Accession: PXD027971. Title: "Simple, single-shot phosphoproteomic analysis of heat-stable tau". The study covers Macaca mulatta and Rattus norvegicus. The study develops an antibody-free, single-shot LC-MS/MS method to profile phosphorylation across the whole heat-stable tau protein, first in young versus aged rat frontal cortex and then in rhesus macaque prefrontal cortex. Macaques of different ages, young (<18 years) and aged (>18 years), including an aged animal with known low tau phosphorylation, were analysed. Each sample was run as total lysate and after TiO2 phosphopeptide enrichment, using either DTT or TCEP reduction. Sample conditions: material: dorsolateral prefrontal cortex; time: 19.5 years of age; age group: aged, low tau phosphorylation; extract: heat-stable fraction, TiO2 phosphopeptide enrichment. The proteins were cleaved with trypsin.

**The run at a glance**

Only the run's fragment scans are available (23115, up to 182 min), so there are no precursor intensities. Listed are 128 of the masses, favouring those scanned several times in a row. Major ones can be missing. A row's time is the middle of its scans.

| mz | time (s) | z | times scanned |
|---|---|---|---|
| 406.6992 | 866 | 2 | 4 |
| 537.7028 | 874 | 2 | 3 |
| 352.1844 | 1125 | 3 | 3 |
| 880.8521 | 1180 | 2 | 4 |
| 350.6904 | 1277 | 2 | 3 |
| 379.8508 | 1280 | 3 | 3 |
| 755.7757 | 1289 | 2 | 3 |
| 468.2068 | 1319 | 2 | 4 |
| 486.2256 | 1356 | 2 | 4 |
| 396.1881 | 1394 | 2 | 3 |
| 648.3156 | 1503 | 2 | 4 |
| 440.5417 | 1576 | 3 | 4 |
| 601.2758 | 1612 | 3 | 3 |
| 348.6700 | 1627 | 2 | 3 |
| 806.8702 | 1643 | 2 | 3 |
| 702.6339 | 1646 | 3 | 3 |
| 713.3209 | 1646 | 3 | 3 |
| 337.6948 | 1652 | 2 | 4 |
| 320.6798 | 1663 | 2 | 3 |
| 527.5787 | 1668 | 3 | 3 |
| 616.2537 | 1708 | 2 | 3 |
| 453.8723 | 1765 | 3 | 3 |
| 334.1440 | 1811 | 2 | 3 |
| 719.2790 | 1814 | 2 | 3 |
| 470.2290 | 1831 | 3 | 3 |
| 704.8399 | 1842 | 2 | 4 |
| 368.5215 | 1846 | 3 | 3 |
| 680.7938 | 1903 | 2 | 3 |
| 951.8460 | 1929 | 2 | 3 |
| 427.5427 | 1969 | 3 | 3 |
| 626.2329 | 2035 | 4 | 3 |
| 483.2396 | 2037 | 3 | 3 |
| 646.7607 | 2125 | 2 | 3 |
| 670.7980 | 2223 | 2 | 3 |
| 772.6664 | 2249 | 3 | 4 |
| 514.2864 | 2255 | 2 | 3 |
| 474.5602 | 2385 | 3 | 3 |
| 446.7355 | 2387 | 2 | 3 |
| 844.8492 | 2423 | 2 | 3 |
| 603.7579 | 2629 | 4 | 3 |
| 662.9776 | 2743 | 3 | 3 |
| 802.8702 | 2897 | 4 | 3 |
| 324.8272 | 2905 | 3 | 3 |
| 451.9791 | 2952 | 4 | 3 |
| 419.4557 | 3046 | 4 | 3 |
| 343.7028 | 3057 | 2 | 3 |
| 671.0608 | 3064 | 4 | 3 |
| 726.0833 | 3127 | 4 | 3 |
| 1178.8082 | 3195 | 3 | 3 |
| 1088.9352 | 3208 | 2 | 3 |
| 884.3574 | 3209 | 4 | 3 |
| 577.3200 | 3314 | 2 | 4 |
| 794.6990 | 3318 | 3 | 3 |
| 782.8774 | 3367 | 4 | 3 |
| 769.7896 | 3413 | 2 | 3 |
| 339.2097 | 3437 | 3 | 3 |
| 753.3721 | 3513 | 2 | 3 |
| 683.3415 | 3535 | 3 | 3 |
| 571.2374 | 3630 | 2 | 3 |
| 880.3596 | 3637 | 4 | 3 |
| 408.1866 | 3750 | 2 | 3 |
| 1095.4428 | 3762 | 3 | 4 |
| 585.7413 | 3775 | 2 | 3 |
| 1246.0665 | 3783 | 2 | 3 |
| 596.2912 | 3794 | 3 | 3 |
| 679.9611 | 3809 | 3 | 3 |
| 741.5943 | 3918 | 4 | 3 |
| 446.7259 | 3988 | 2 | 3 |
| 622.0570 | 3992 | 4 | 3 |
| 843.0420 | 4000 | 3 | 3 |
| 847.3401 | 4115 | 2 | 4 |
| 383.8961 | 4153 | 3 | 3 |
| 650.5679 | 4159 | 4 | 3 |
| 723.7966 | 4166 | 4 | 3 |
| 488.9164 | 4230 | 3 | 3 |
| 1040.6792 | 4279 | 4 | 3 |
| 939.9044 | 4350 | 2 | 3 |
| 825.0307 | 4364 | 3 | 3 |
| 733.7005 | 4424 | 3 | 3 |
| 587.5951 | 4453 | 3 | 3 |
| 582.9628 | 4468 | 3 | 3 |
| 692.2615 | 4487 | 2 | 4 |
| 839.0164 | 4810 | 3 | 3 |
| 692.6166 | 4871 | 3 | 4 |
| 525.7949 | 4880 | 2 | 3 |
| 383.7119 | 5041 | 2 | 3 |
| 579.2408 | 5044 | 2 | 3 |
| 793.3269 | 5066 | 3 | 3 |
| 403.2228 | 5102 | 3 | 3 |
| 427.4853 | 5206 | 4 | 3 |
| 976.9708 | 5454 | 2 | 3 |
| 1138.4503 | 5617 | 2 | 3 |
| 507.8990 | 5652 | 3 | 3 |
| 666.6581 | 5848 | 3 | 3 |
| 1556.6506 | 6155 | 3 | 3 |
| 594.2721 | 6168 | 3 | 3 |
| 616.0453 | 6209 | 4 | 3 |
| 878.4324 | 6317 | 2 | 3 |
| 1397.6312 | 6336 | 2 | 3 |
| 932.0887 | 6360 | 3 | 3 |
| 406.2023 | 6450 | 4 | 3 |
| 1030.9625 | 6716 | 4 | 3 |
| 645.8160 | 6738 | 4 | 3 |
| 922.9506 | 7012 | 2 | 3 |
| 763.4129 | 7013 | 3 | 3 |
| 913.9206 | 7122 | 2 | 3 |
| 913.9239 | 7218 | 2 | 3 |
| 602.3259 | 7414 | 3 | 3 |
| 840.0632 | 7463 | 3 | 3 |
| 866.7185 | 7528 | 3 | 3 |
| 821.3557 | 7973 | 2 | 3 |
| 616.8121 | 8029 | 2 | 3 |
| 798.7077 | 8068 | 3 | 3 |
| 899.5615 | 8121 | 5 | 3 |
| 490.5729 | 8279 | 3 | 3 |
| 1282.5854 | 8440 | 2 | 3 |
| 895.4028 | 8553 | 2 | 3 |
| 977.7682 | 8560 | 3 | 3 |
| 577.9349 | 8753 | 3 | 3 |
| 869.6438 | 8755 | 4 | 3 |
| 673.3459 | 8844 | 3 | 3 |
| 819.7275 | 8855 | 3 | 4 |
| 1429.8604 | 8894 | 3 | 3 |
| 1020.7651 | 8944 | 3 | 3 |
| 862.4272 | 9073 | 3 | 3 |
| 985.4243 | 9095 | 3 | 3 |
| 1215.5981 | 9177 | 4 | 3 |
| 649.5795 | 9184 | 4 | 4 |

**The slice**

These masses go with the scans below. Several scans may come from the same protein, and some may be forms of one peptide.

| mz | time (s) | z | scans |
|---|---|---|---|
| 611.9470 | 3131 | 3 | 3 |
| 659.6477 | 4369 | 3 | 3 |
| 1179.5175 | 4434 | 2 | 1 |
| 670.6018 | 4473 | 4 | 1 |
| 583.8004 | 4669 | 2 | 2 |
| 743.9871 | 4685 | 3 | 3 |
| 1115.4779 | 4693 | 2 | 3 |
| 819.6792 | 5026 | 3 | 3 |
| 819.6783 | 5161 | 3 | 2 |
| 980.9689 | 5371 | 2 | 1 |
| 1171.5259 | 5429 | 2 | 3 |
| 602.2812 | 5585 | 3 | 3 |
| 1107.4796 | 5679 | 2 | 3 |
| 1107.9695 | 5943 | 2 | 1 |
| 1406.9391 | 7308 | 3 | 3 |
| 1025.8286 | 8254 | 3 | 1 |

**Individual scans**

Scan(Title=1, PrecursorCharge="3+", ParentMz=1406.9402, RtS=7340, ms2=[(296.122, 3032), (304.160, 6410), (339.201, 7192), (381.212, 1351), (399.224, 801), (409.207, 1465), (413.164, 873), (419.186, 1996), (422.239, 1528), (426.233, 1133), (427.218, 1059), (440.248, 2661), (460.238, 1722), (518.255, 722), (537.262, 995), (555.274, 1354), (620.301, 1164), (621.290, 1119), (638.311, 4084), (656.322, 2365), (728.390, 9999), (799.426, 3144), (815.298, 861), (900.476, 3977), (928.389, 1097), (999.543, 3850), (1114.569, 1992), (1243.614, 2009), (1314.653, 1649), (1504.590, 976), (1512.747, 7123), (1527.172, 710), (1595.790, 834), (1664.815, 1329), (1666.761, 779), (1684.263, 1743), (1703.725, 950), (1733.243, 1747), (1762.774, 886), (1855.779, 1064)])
Peak identities: 304.160 = y2 +ER | 419.186 = y3 +D | 518.255 = y4 +V | 728.390 = y6 +PL | 799.426 = y7 +A | 900.476 = y8 +T | 999.543 = y9 +V | 1114.569 = y10 +D | 1243.614 = y11 +E | 1314.653 = y12 +A | 1512.747 = y14 +PT | 427.218 = b4 | 555.274 = b5 +Q | 656.322 = b6 +T | 1595.790 = y15-H3PO4 | 1762.774 = y16-H3PO4 | 1527.172 = y29-H3PO4++ | 1733.243 = y33-H3PO4++ | 296.122 = b3-H2O | 409.207 = b4-H2O | 537.262 = b5-H2O | 638.311 = b6-H2O | 399.224 = a4 | 339.201 = int(PLQ) | 413.164 = int(PAED) | 426.233 = int(SPLQ) | 440.248 = int(PLQT)
Likeliest peptide: ESPLQTPAEDGSEELGSETSDAKS(+79.97)T(+79.97)PTAEDVTAPLVDER
Match probability: 0.25
Other contenders: ESPLQTPAEDGS(+79.97)EELGSETSDAKST(+79.97)PTAEDVTAPLVDER - 0.15; ESPLQTPAEDGSEELGS(+79.97)ETSDAKST(+79.97)PTAEDVTAPLVDER - 0.10; ESPLQTPAEDGSEELGSETS(+79.97)DAKST(+79.97)PTAEDVTAPLVDER - 0.10
From: Microtubule-associated protein tau (MAPT, P57786), if the peptide is right

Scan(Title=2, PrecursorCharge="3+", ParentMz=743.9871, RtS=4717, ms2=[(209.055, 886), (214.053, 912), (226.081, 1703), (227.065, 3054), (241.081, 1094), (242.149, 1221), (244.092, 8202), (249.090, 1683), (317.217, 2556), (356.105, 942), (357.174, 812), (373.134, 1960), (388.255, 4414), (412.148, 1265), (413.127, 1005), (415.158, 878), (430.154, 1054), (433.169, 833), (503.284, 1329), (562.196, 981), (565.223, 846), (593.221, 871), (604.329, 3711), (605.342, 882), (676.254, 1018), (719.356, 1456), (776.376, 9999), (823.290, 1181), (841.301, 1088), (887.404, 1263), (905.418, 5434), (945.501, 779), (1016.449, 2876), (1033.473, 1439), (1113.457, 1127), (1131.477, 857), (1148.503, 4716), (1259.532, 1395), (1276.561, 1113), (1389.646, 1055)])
Peak identities: 317.217 = y3 +GLK | 388.255 = y4 +A | 503.284 = y5 +D | 604.329 = y6 +T | 719.356 = y7 +D | 776.376 = y8 +G | 905.418 = y9 +E | 1033.473 = y10 +Q | 1148.503 = y11 +D | 1276.561 = y12 +Q | 1389.646 = y13 +L | 244.092 = b2 +DQ | 373.134 = b3 +E | 430.154 = b4 +G | 593.221 = b5 +Y | 841.301 = b7 +TM(+15.99) | 887.404 = y9-H2O | 1016.449 = y10-NH3 | 1131.477 = y11-NH3 | 1259.532 = y12-NH3 | 226.081 = b2-H2O | 227.065 = b2-NH3 | 356.105 = b3-NH3 | 412.148 = b4-H2O | 413.127 = b4-NH3 | 676.254 = b6-H2O | 823.290 = b7-H2O | 565.223 = a5 | 242.149 = int(LQ) | 249.090 = int(TM(+15.99)) | 357.174 = int(LQD)
Likeliest peptide: DQEGYTM(+15.99)LQDQEGDTDAGLK
Match probability: 0.99
From: Microtubule-associated protein tau (MAPT, P57786)

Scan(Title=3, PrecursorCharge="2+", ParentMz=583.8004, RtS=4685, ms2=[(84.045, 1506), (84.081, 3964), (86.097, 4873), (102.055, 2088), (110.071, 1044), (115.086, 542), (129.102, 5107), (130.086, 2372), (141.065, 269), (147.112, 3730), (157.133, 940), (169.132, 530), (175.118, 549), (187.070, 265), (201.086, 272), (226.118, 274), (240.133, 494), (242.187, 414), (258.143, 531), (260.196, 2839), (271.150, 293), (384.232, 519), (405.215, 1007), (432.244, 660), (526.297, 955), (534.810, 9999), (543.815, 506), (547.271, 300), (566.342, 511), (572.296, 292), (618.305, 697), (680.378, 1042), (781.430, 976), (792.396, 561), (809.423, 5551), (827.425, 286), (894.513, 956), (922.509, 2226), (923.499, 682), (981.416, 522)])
Peak identities: 147.112 = y1 +K | 260.196 = y2 +L | 271.150 = b2 +NR | 384.232 = b3 +L | 129.102 = y1-H2O | 130.086 = y1-NH3 | 242.187 = y2-H2O | 572.296 = y5-H3PO4 | 566.342 = b5-H3PO4 | 680.378 = b6-H3PO4 | 809.423 = b7-H3PO4 | 405.215 = b7-H3PO4++ | 922.509 = b8-H3PO4 | 534.810 = prec-H3PO4++ | 84.045 = Imm-E-H2O | 84.081 = Imm-K-NH3 | 86.097 = Imm-L/I | 102.055 = Imm-E
Likeliest peptide: NRLLS(+79.97)NELK
Match probability: 0.99
From: Tropomyosin 3 (TPM3, A0A5K1VBZ1)

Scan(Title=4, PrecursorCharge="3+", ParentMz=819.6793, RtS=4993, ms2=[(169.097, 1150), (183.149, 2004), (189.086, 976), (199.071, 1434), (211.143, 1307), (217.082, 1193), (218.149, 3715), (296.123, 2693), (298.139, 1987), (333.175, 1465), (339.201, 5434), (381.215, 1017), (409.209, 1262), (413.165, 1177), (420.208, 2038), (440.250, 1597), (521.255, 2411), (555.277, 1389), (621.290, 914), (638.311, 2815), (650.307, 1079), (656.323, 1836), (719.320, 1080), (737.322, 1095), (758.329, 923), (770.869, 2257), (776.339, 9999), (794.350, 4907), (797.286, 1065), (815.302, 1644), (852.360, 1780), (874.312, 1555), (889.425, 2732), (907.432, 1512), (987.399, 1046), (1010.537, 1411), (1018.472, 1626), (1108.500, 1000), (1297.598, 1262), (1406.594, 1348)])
Peak identities: 218.149 = y2 +AK | 333.175 = y3 +D | 420.208 = y4 +S | 521.255 = y5 +T | 874.312 = y8 +GS(+79.97)E | 987.399 = y9 +L | 217.082 = b2 +ES | 555.277 = b5 +PLQ | 656.323 = b6 +T | 719.320 = y7-H3PO4 | 776.339 = y8-H3PO4 | 889.425 = y9-H3PO4 | 1018.472 = y10-H3PO4 | 1406.594 = y14-H3PO4 | 852.360 = y17-H3PO4++ | 199.071 = b2-H2O | 296.123 = b3-H2O | 409.209 = b4-H2O | 638.311 = b6-H2O | 189.086 = a2 | 169.097 = int(PA) | 183.149 = int(PL-CO) | 211.143 = int(PL) | 298.139 = int(PAE) | 339.201 = int(PLQ) | 413.165 = int(PAED) | 440.250 = int(PLQT)
Likeliest peptide: ESPLQTPAEDGSEELGS(+79.97)ETSDAK
Match probability: 0.95
From: Microtubule-associated protein tau (MAPT, P57786)

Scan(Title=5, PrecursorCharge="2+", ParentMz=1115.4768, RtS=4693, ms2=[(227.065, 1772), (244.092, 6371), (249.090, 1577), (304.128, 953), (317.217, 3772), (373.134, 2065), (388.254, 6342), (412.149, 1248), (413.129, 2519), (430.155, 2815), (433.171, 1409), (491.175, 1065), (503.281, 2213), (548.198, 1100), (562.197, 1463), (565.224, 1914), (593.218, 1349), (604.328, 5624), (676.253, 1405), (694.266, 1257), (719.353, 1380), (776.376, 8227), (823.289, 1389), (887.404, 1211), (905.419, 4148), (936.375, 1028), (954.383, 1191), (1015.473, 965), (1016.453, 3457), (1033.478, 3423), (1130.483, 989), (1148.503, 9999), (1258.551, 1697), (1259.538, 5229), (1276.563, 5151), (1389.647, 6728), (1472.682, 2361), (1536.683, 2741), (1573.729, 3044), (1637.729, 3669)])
Same neutral mass as scan 2, in a different charge state and at about the same time. Recurring here: that scan's y6, y7, y8, y9, y10, y11, y12 and y13.
Peak identities: 317.217 = y3 +GLK | 388.254 = y4 +A | 503.281 = y5 +D | 604.328 = y6 +T | 719.353 = y7 +D | 776.376 = y8 +G | 905.419 = y9 +E | 1033.478 = y10 +Q | 1148.503 = y11 +D | 1276.563 = y12 +Q | 1389.647 = y13 +L | 1536.683 = y14 +M(+15.99) | 1637.729 = y15 +T | 244.092 = b2 +DQ | 373.134 = b3 +E | 430.155 = b4 +G | 593.218 = b5 +Y | 694.266 = b6 +T | 954.383 = b8 +M(+15.99)L | 887.404 = y9-H2O | 1015.473 = y10-H2O | 1016.453 = y10-NH3 | 1130.483 = y11-H2O | 1258.551 = y12-H2O | 1259.538 = y12-NH3 | 1472.682 = y14-CH4SO | 1573.729 = y15-CH4SO | 227.065 = b2-NH3 | 412.149 = b4-H2O | 413.129 = b4-NH3 | 676.253 = b6-H2O | 823.289 = b7-H2O | 936.375 = b8-H2O | 565.224 = a5 | 249.090 = int(TM(+15.99))
Likeliest peptide: DQEGYTM(+15.99)LQDQEGDTDAGLK
Match probability: 0.99
From: Microtubule-associated protein tau (MAPT, P57786)

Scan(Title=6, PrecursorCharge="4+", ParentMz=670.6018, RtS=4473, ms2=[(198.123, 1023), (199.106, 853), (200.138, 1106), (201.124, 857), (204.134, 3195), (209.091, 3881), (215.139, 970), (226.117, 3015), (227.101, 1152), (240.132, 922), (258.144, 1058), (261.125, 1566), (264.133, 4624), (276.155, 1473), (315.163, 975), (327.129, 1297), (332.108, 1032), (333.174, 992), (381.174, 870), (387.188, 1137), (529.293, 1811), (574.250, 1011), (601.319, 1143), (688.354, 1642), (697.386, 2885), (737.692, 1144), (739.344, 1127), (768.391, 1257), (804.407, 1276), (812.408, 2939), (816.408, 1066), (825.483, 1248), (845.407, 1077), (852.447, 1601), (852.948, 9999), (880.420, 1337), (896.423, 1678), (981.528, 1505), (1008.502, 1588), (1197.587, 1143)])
Peak identities: 204.134 = y2 +GK | 333.174 = y3 +E | 529.293 = y5 +PV | 697.386 = y7 +PA | 825.483 = y8 +K | 852.948 = y16++ | 812.408 = y23+++ | 574.250 = b5 | 845.407 = b8 +ISA | 315.163 = y3-H2O | 226.117 = b2-NH3 | 199.106 = int(PE-CO) | 200.138 = int(AK) | 201.124 = int(IS) | 209.091 = int(PE-H2O) | 227.101 = int(PE) | 332.108 = int(DTD) | 387.188 = int(DISA)
Likeliest peptide: NKDTDISAKPEGVREPDKPAPVEGK via the M+2 peak
Match probability: 0.90
From: Reticulon (RTN1, I2CY00)

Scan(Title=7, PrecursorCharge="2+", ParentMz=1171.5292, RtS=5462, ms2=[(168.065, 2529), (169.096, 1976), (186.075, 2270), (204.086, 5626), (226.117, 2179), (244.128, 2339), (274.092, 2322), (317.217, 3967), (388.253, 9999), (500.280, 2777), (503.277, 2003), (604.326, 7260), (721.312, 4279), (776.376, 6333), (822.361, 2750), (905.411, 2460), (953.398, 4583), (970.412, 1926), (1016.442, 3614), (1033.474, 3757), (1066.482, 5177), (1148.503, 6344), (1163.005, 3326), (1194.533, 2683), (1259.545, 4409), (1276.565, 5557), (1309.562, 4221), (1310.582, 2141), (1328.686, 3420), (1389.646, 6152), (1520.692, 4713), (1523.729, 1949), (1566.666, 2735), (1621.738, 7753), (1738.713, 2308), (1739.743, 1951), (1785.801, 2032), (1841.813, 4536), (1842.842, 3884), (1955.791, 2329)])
Relative to scan 2, this peptide measures about 112.10 Da heavier. Recurring here: scan 2's y5, y6, y8, y9, y10, y11, y12 and y13. Shifted by that mass: that scan's b7 to 953.398 (b8 here).
Peak identities: 317.217 = y3 +GLK | 388.253 = y4 +A | 503.277 = y5 +D | 604.326 = y6 +T | 776.376 = y8 +GD | 905.411 = y9 +E | 1033.474 = y10 +Q | 1148.503 = y11 +D | 1276.565 = y12 +Q | 1389.646 = y13 +L | 1520.692 = y14 +M | 1621.738 = y15 +T | 1841.813 = y17 +GY | 244.128 = b2 +KD | 721.312 = b6 | 822.361 = b7 +T | 953.398 = b8 +M | 1066.482 = b9 +L | 1194.533 = b10 +Q | 1309.562 = b11 +D | 1566.666 = b13 +QE | 1738.713 = b15 +GD | 1016.442 = y10-NH3 | 1259.545 = y12-NH3 | 226.117 = b2-H2O | 1163.005 = prec-NH3++
Likeliest peptide: KDQEGYTMLQDQEGDTDAGLK
Match probability: 0.99
From: Microtubule-associated protein tau (MAPT, P57786)

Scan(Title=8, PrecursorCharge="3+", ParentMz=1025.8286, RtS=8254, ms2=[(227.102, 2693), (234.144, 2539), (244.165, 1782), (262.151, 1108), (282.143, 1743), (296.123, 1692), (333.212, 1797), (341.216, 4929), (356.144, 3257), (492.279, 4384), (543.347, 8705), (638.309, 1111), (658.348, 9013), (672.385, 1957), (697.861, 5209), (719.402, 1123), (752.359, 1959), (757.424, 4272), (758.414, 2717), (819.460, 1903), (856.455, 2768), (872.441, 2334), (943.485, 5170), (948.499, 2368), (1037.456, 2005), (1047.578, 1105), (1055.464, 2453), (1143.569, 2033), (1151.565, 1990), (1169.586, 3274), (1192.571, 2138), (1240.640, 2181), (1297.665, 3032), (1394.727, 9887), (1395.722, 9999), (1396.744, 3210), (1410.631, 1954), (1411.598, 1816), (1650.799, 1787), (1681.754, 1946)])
Peak identities: 262.151 = y2 +SR | 658.348 = y6 | 757.424 = y7 +V | 872.441 = y8 +D | 943.485 = y9 +A | 1240.640 = y12 +PSL | 1297.665 = y13 +G | 1394.727 = y14 +P | 697.861 = y14++ | 752.359 = b7 | 1055.464 = b10 +SES | 1681.754 = b16 | 1037.456 = b10-H2O | 356.144 = int(PEE) | 1395.722 = y14 M+1
Likeliest peptide: EN(+0.98)GHVTISESPEELGTPGPSLADVPGLESR
Match probability: 0.80
From: Reticulon (RTN1, I2CY00), if the peptide is right

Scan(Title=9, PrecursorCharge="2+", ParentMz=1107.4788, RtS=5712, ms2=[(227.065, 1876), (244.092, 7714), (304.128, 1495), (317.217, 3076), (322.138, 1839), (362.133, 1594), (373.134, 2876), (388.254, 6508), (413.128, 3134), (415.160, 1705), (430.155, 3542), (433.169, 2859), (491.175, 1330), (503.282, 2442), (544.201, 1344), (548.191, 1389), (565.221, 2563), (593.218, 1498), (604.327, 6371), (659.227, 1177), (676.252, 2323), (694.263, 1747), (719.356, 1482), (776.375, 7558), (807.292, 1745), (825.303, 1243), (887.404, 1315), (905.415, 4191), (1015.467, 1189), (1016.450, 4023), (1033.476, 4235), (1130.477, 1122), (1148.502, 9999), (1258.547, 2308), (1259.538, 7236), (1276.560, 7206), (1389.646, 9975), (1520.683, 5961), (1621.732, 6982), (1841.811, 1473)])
Against scan 5, the neutral mass is about 16.00 Da lighter. Shared peaks include scan 5's y6, y7, y8, y9, y10, y11, y12 and y13. Shifted by that mass: that scan's y14 to 1520.683, y15 to 1621.732.
Peak identities: 317.217 = y3 +GLK | 388.254 = y4 +A | 503.282 = y5 +D | 604.327 = y6 +T | 719.356 = y7 +D | 776.375 = y8 +G | 905.415 = y9 +E | 1033.476 = y10 +Q | 1148.502 = y11 +D | 1276.560 = y12 +Q | 1389.646 = y13 +L | 1520.683 = y14 +M | 1621.732 = y15 +T | 1841.811 = y17 +GY | 244.092 = b2 +DQ | 373.134 = b3 +E | 430.155 = b4 +G | 593.218 = b5 +Y | 694.263 = b6 +T | 825.303 = b7 +M | 887.404 = y9-H2O | 1015.467 = y10-H2O | 1016.450 = y10-NH3 | 1258.547 = y12-H2O | 1259.538 = y12-NH3 | 227.065 = b2-NH3 | 413.128 = b4-NH3 | 676.252 = b6-H2O | 807.292 = b7-H2O | 565.221 = a5 | 304.128 = int(GYT-H2O) | 322.138 = int(GYT)
Likeliest peptide: DQEGYTMLQDQEGDTDAGLK
Match probability: 0.99
From: Microtubule-associated protein tau (MAPT, P57786)

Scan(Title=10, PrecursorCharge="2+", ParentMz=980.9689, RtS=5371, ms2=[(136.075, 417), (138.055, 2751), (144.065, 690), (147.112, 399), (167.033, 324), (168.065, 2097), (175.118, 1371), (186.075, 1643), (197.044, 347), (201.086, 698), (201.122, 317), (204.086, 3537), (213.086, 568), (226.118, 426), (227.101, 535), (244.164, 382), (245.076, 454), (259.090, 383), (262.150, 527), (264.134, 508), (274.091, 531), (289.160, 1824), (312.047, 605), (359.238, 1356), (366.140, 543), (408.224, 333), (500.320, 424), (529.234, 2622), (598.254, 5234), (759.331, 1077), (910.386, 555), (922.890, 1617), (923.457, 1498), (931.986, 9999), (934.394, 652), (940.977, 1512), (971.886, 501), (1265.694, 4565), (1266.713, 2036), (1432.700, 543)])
Peak identities: 175.118 = y1 +R | 359.238 = y3 +AI | 1265.694 = y12 | 1432.700 = y13 +S(+79.97) | 529.234 = b4 | 598.254 = b5-H3PO4 | 931.986 = prec-H3PO4++ | 226.118 = int(PGA)
Likeliest peptide: REQDS(+79.97)PPMKPGALDAIR
Match probability: 0.90
From: a variant or close relative of Reticulon (RTN1, I2CY00)

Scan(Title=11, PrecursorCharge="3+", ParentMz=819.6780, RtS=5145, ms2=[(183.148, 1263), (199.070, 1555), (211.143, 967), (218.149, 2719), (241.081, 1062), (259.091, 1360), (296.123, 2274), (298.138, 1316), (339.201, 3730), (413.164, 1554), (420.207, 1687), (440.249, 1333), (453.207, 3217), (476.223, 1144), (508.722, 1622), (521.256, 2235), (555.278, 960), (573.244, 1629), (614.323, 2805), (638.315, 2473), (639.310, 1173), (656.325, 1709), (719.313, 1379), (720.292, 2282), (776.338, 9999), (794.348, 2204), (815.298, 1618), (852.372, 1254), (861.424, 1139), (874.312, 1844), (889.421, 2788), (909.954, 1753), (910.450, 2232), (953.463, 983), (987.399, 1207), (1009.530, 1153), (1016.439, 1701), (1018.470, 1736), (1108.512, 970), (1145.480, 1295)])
Same precursor as scan 4, but 3 min later. Recurring here: scan 4's b5, b6, y2, y4, y5, y8 and y9.
Peak identities: 218.149 = y2 +AK | 420.207 = y4 +SD | 521.256 = y5 +T | 874.312 = y8 +GS(+79.97)E | 987.399 = y9 +L | 555.278 = b5 | 656.325 = b6 +T | 953.463 = b9 +PAE | 719.313 = y7-H3PO4 | 776.338 = y8-H3PO4 | 889.421 = y9-H3PO4 | 1018.470 = y10-H3PO4 | 852.372 = y17-H3PO4++ | 199.070 = b2-H2O | 296.123 = b3-H2O | 638.315 = b6-H2O | 183.148 = int(PL-CO) | 211.143 = int(PL) | 241.081 = int(EE-H2O) | 259.091 = int(EE) | 298.138 = int(PAE) | 339.201 = int(PLQ) | 413.164 = int(PAED) | 440.249 = int(PLQT)
Likeliest peptide: ESPLQTPAEDGSEELGS(+79.97)ETSDAK
Match probability: 0.90
From: Microtubule-associated protein tau (MAPT, P57786)

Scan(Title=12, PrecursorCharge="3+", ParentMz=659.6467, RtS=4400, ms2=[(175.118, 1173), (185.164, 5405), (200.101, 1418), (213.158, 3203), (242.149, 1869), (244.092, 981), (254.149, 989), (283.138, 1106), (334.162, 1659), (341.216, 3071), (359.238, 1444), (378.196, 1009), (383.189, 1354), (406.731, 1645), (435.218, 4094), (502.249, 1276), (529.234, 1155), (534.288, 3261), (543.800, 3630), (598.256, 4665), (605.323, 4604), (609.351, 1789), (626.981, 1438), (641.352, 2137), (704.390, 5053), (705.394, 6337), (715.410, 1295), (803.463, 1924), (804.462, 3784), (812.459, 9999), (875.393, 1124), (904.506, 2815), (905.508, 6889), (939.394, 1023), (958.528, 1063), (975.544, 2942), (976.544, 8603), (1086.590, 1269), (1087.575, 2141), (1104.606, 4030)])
Compared with scan 10, the neutral mass is about 16.00 Da heavier. Shared peaks include that scan's b4, y1 and y3.
Peak identities: 175.118 = y1 +R | 359.238 = y3 +AI | 715.410 = y7 | 812.459 = y8 +P | 406.731 = y8++ | 1087.575 = y10 +M(+15.99)K | 641.352 = y12++ +PP | 529.234 = b4 | 609.351 = y12-CH4SO++ | 598.256 = b5-H3PO4 | 939.394 = b8-H3PO4 | 626.981 = prec-H3PO4+++ | 242.149 = int(GAL)
Likeliest peptide: REQDS(+79.97)PPM(+15.99)KPGALDAIR
Match probability: 0.99
From: a variant or close relative of Reticulon (RTN1, I2CY00)
Further peaks fit a co-eluting peptide: VLQATVVAVGSGSK, 2+, precursor 658.38. Ions: 213.158 = b2 | 341.216 = b3 | 378.196 = y4 | 435.218 = y5 | 534.288 = y6 | 605.323 = y7 | 704.390 = y8 | 803.463 = y9 | 904.506 = y10 | 975.544 = y11

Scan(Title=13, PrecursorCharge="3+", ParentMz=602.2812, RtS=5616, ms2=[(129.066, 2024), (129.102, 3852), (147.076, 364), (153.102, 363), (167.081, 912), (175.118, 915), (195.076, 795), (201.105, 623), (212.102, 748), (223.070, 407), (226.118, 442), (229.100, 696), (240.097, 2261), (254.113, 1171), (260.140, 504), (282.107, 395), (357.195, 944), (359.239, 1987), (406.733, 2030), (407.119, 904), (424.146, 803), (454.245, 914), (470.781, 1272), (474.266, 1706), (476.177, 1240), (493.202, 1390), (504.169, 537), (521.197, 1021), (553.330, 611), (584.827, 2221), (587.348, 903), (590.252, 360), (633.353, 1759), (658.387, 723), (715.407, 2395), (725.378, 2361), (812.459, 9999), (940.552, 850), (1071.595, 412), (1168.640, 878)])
Relative to scan 12, this peptide measures about 172.10 Da lighter. Recurring here: scan 12's y1, y3, y7, y8 and y8++.
Peak identities: 175.118 = y1 +R | 359.239 = y3 +AI | 474.266 = y4 +D | 587.348 = y5 +L | 658.387 = y6 +A | 715.407 = y7 +G | 812.459 = y8 +P | 406.733 = y8++ | 940.552 = y9 +K | 470.781 = y9++ | 1071.595 = y10 +M | 1168.640 = y11 +P | 584.827 = y11++ | 633.353 = y12++ +P | 725.378 = y14-H3PO4++ | 240.097 = b2-H2O | 129.066 = int(GA) | 201.105 = int(PM-CO) | 226.118 = int(PGA) | 229.100 = int(PM) | 260.140 = int(MK) | 357.195 = int(PMK) | 454.245 = int(PPMK)
Likeliest peptide: EQDS(+79.97)PPMKPGALDAIR
Match probability: 0.99
From: a variant or close relative of Reticulon (RTN1, I2CY00)

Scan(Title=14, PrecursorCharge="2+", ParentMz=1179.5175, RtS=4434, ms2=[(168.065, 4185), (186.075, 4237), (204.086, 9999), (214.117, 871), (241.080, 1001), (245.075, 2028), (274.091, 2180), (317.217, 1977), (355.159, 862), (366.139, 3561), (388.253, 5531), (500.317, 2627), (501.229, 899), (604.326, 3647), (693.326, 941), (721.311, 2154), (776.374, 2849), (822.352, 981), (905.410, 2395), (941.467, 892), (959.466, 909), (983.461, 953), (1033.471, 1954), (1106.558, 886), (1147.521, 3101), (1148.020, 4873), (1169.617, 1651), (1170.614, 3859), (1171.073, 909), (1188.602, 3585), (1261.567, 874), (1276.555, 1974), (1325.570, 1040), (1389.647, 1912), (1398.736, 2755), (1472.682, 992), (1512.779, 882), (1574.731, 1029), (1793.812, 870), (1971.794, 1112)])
Relative to scan 7, the neutral mass is about 15.98 Da heavier. Recurring here: scan 7's y3, y4, y6, y8, y9, y10, y12 and y13.
Peak identities: 317.217 = y3 +GLK | 388.253 = y4 +A | 604.326 = y6 +TD | 776.374 = y8 +GD | 905.410 = y9 +E | 1033.471 = y10 +Q | 1276.555 = y12 +QD | 1389.647 = y13 +L | 501.229 = b4 | 721.311 = b6 +GY | 822.352 = b7 +T | 1325.570 = b11 | 1472.682 = y14-CH4SO | 1793.812 = y17-CH4SO | 355.159 = b3-NH3 | 1261.567 = b11-CH4SO | 1147.521 = prec-CH4SO++ | 1148.020 = prec-CH4SO++ M+1
Likeliest peptide: KDQEGYTM(+15.99)LQDQEGDTDAGLK
Match probability: 0.90
From: Microtubule-associated protein tau (MAPT, P57786)

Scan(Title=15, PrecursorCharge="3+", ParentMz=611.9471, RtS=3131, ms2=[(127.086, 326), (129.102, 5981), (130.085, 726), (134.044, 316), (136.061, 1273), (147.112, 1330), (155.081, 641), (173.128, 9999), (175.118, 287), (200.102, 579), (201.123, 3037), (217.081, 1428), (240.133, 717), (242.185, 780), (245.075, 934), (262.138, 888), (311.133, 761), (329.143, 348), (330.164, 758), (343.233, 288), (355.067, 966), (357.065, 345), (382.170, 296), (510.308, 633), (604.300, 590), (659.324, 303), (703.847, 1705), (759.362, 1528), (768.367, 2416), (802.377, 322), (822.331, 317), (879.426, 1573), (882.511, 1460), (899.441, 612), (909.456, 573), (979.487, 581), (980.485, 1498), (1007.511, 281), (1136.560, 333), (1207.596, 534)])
Peak identities: 147.112 = y1 +K | 262.138 = y2 +D | 201.123 = b2 +SL | 330.164 = b3 +E | 129.102 = y1-H2O | 130.085 = y1-NH3 | 879.426 = y7-H3PO4 | 1007.511 = y8-H3PO4 | 1136.560 = y9-H3PO4 | 1207.596 = y10-H3PO4 | 604.300 = y10-H3PO4++ | 703.847 = y12-H3PO4++ | 768.367 = y13-H3PO4++ | 173.128 = a2 | 200.102 = int(AQ) | 217.081 = int(ED-CO) | 245.075 = int(ED) | 311.133 = int(EAQ-H2O) | 329.143 = int(EAQ)
Likeliest peptide: SLEAQAEKYS(+79.97)QKEDK
Match probability: 0.99
From: Tropomyosin 3 (TPM3, A0A5K1VBZ1) (or a close relative)

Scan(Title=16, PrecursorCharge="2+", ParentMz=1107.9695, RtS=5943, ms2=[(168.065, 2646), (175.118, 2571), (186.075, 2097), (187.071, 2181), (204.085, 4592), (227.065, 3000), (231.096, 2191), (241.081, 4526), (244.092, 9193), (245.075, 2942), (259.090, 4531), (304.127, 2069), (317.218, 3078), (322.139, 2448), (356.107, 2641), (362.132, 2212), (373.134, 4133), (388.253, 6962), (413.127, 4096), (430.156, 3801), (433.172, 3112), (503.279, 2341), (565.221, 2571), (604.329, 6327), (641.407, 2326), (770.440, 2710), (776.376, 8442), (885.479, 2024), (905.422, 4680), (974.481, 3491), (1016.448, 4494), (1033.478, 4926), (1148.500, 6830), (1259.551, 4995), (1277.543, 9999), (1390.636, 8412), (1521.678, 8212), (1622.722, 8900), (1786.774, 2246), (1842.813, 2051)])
Relative to scan 9, this peptide measures about 0.98 Da heavier. Recurring here: that scan's y3, y4, y5, y6, y8, y9, y10 and y11. Moved by the same mass: that scan's y12 to 1277.543, y13 to 1390.636, y14 to 1521.678, y15 to 1622.722, y17 to 1842.813.
Peak identities: 317.218 = y3 +GLK | 388.253 = y4 +A | 503.279 = y5 +D | 604.329 = y6 +T | 776.376 = y8 +GD | 905.422 = y9 +E | 1033.478 = y10 +Q | 1148.500 = y11 +D | 1277.543 = y12 +Q(+0.98) | 1390.636 = y13 +L | 1521.678 = y14 +M | 1622.722 = y15 +T | 1842.813 = y17 +GY | 244.092 = b2 +DQ | 373.134 = b3 +E | 430.156 = b4 +G | 1016.448 = y10-NH3 | 1259.551 = y12-H2O | 227.065 = b2-NH3 | 356.107 = b3-NH3 | 413.127 = b4-NH3 | 187.071 = int(EG) | 245.075 = int(Q(+0.98)D) | 304.127 = int(GYT-H2O) | 322.139 = int(GYT)
Likeliest peptide: DQEGYTMLQ(+0.98)DQEGDTDAGLK
Match probability: 0.99
From: Microtubule-associated protein tau (MAPT, P57786)

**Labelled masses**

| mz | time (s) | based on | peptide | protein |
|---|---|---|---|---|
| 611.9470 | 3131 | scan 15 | SLEAQAEKYS(+79.97)QKEDK | TPM3 (or a close relative) |
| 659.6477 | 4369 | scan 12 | REQDS(+79.97)PPM(+15.99)KPGALDAIR | a variant or close relative of RTN1 |
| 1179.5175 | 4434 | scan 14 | KDQEGYTM(+15.99)LQDQEGDTDAGLK | MAPT |
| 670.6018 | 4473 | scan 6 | NKDTDISAKPEGVREPDKPAPVEGK via the M+2 peak | RTN1 |
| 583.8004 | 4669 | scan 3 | NRLLS(+79.97)NELK | TPM3 |
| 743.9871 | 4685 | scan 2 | DQEGYTM(+15.99)LQDQEGDTDAGLK | MAPT |
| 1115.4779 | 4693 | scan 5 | DQEGYTM(+15.99)LQDQEGDTDAGLK | MAPT |
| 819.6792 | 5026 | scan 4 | ESPLQTPAEDGSEELGS(+79.97)ETSDAK | MAPT |
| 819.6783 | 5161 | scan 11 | ESPLQTPAEDGSEELGS(+79.97)ETSDAK | MAPT |
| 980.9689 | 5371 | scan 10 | REQDS(+79.97)PPMKPGALDAIR | a variant or close relative of RTN1 |
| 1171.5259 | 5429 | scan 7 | KDQEGYTMLQDQEGDTDAGLK | MAPT |
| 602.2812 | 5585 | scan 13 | EQDS(+79.97)PPMKPGALDAIR | a variant or close relative of RTN1 |
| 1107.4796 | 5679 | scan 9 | DQEGYTMLQDQEGDTDAGLK | MAPT |
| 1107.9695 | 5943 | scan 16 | DQEGYTMLQ(+0.98)DQEGDTDAGLK | MAPT |
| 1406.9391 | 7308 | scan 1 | ESPLQTPAEDGSEELGSETSDAKS(+79.97)T(+79.97)PTAEDVTAPLVDER (only a guess) | MAPT, if the peptide is right |
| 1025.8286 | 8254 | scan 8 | EN(+0.98)GHVTISESPEELGTPGPSLADVPGLESR (uncertain) | RTN1, if the peptide is right |

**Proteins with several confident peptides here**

- Scans 2, 4, 5, 7, 9, 11, 14 and 16: 3 peptides of Microtubule-associated protein tau (MAPT, P57786). These scans cover residues 24-67 of its 459 residues. Scan 1 may belong here too.
- Scans 3 and 15: 2 peptides of Tropomyosin 3 (TPM3, A0A5K1VBZ1). These scans cover residues 170-184 and 231-239 of its 247 residues. 1 of the peptides could also come from a close relative.
- Scans 6, 10, 12 and 13: 3 peptides of Reticulon (RTN1, I2CY00) or of its close relatives. Scan 8 may belong here too.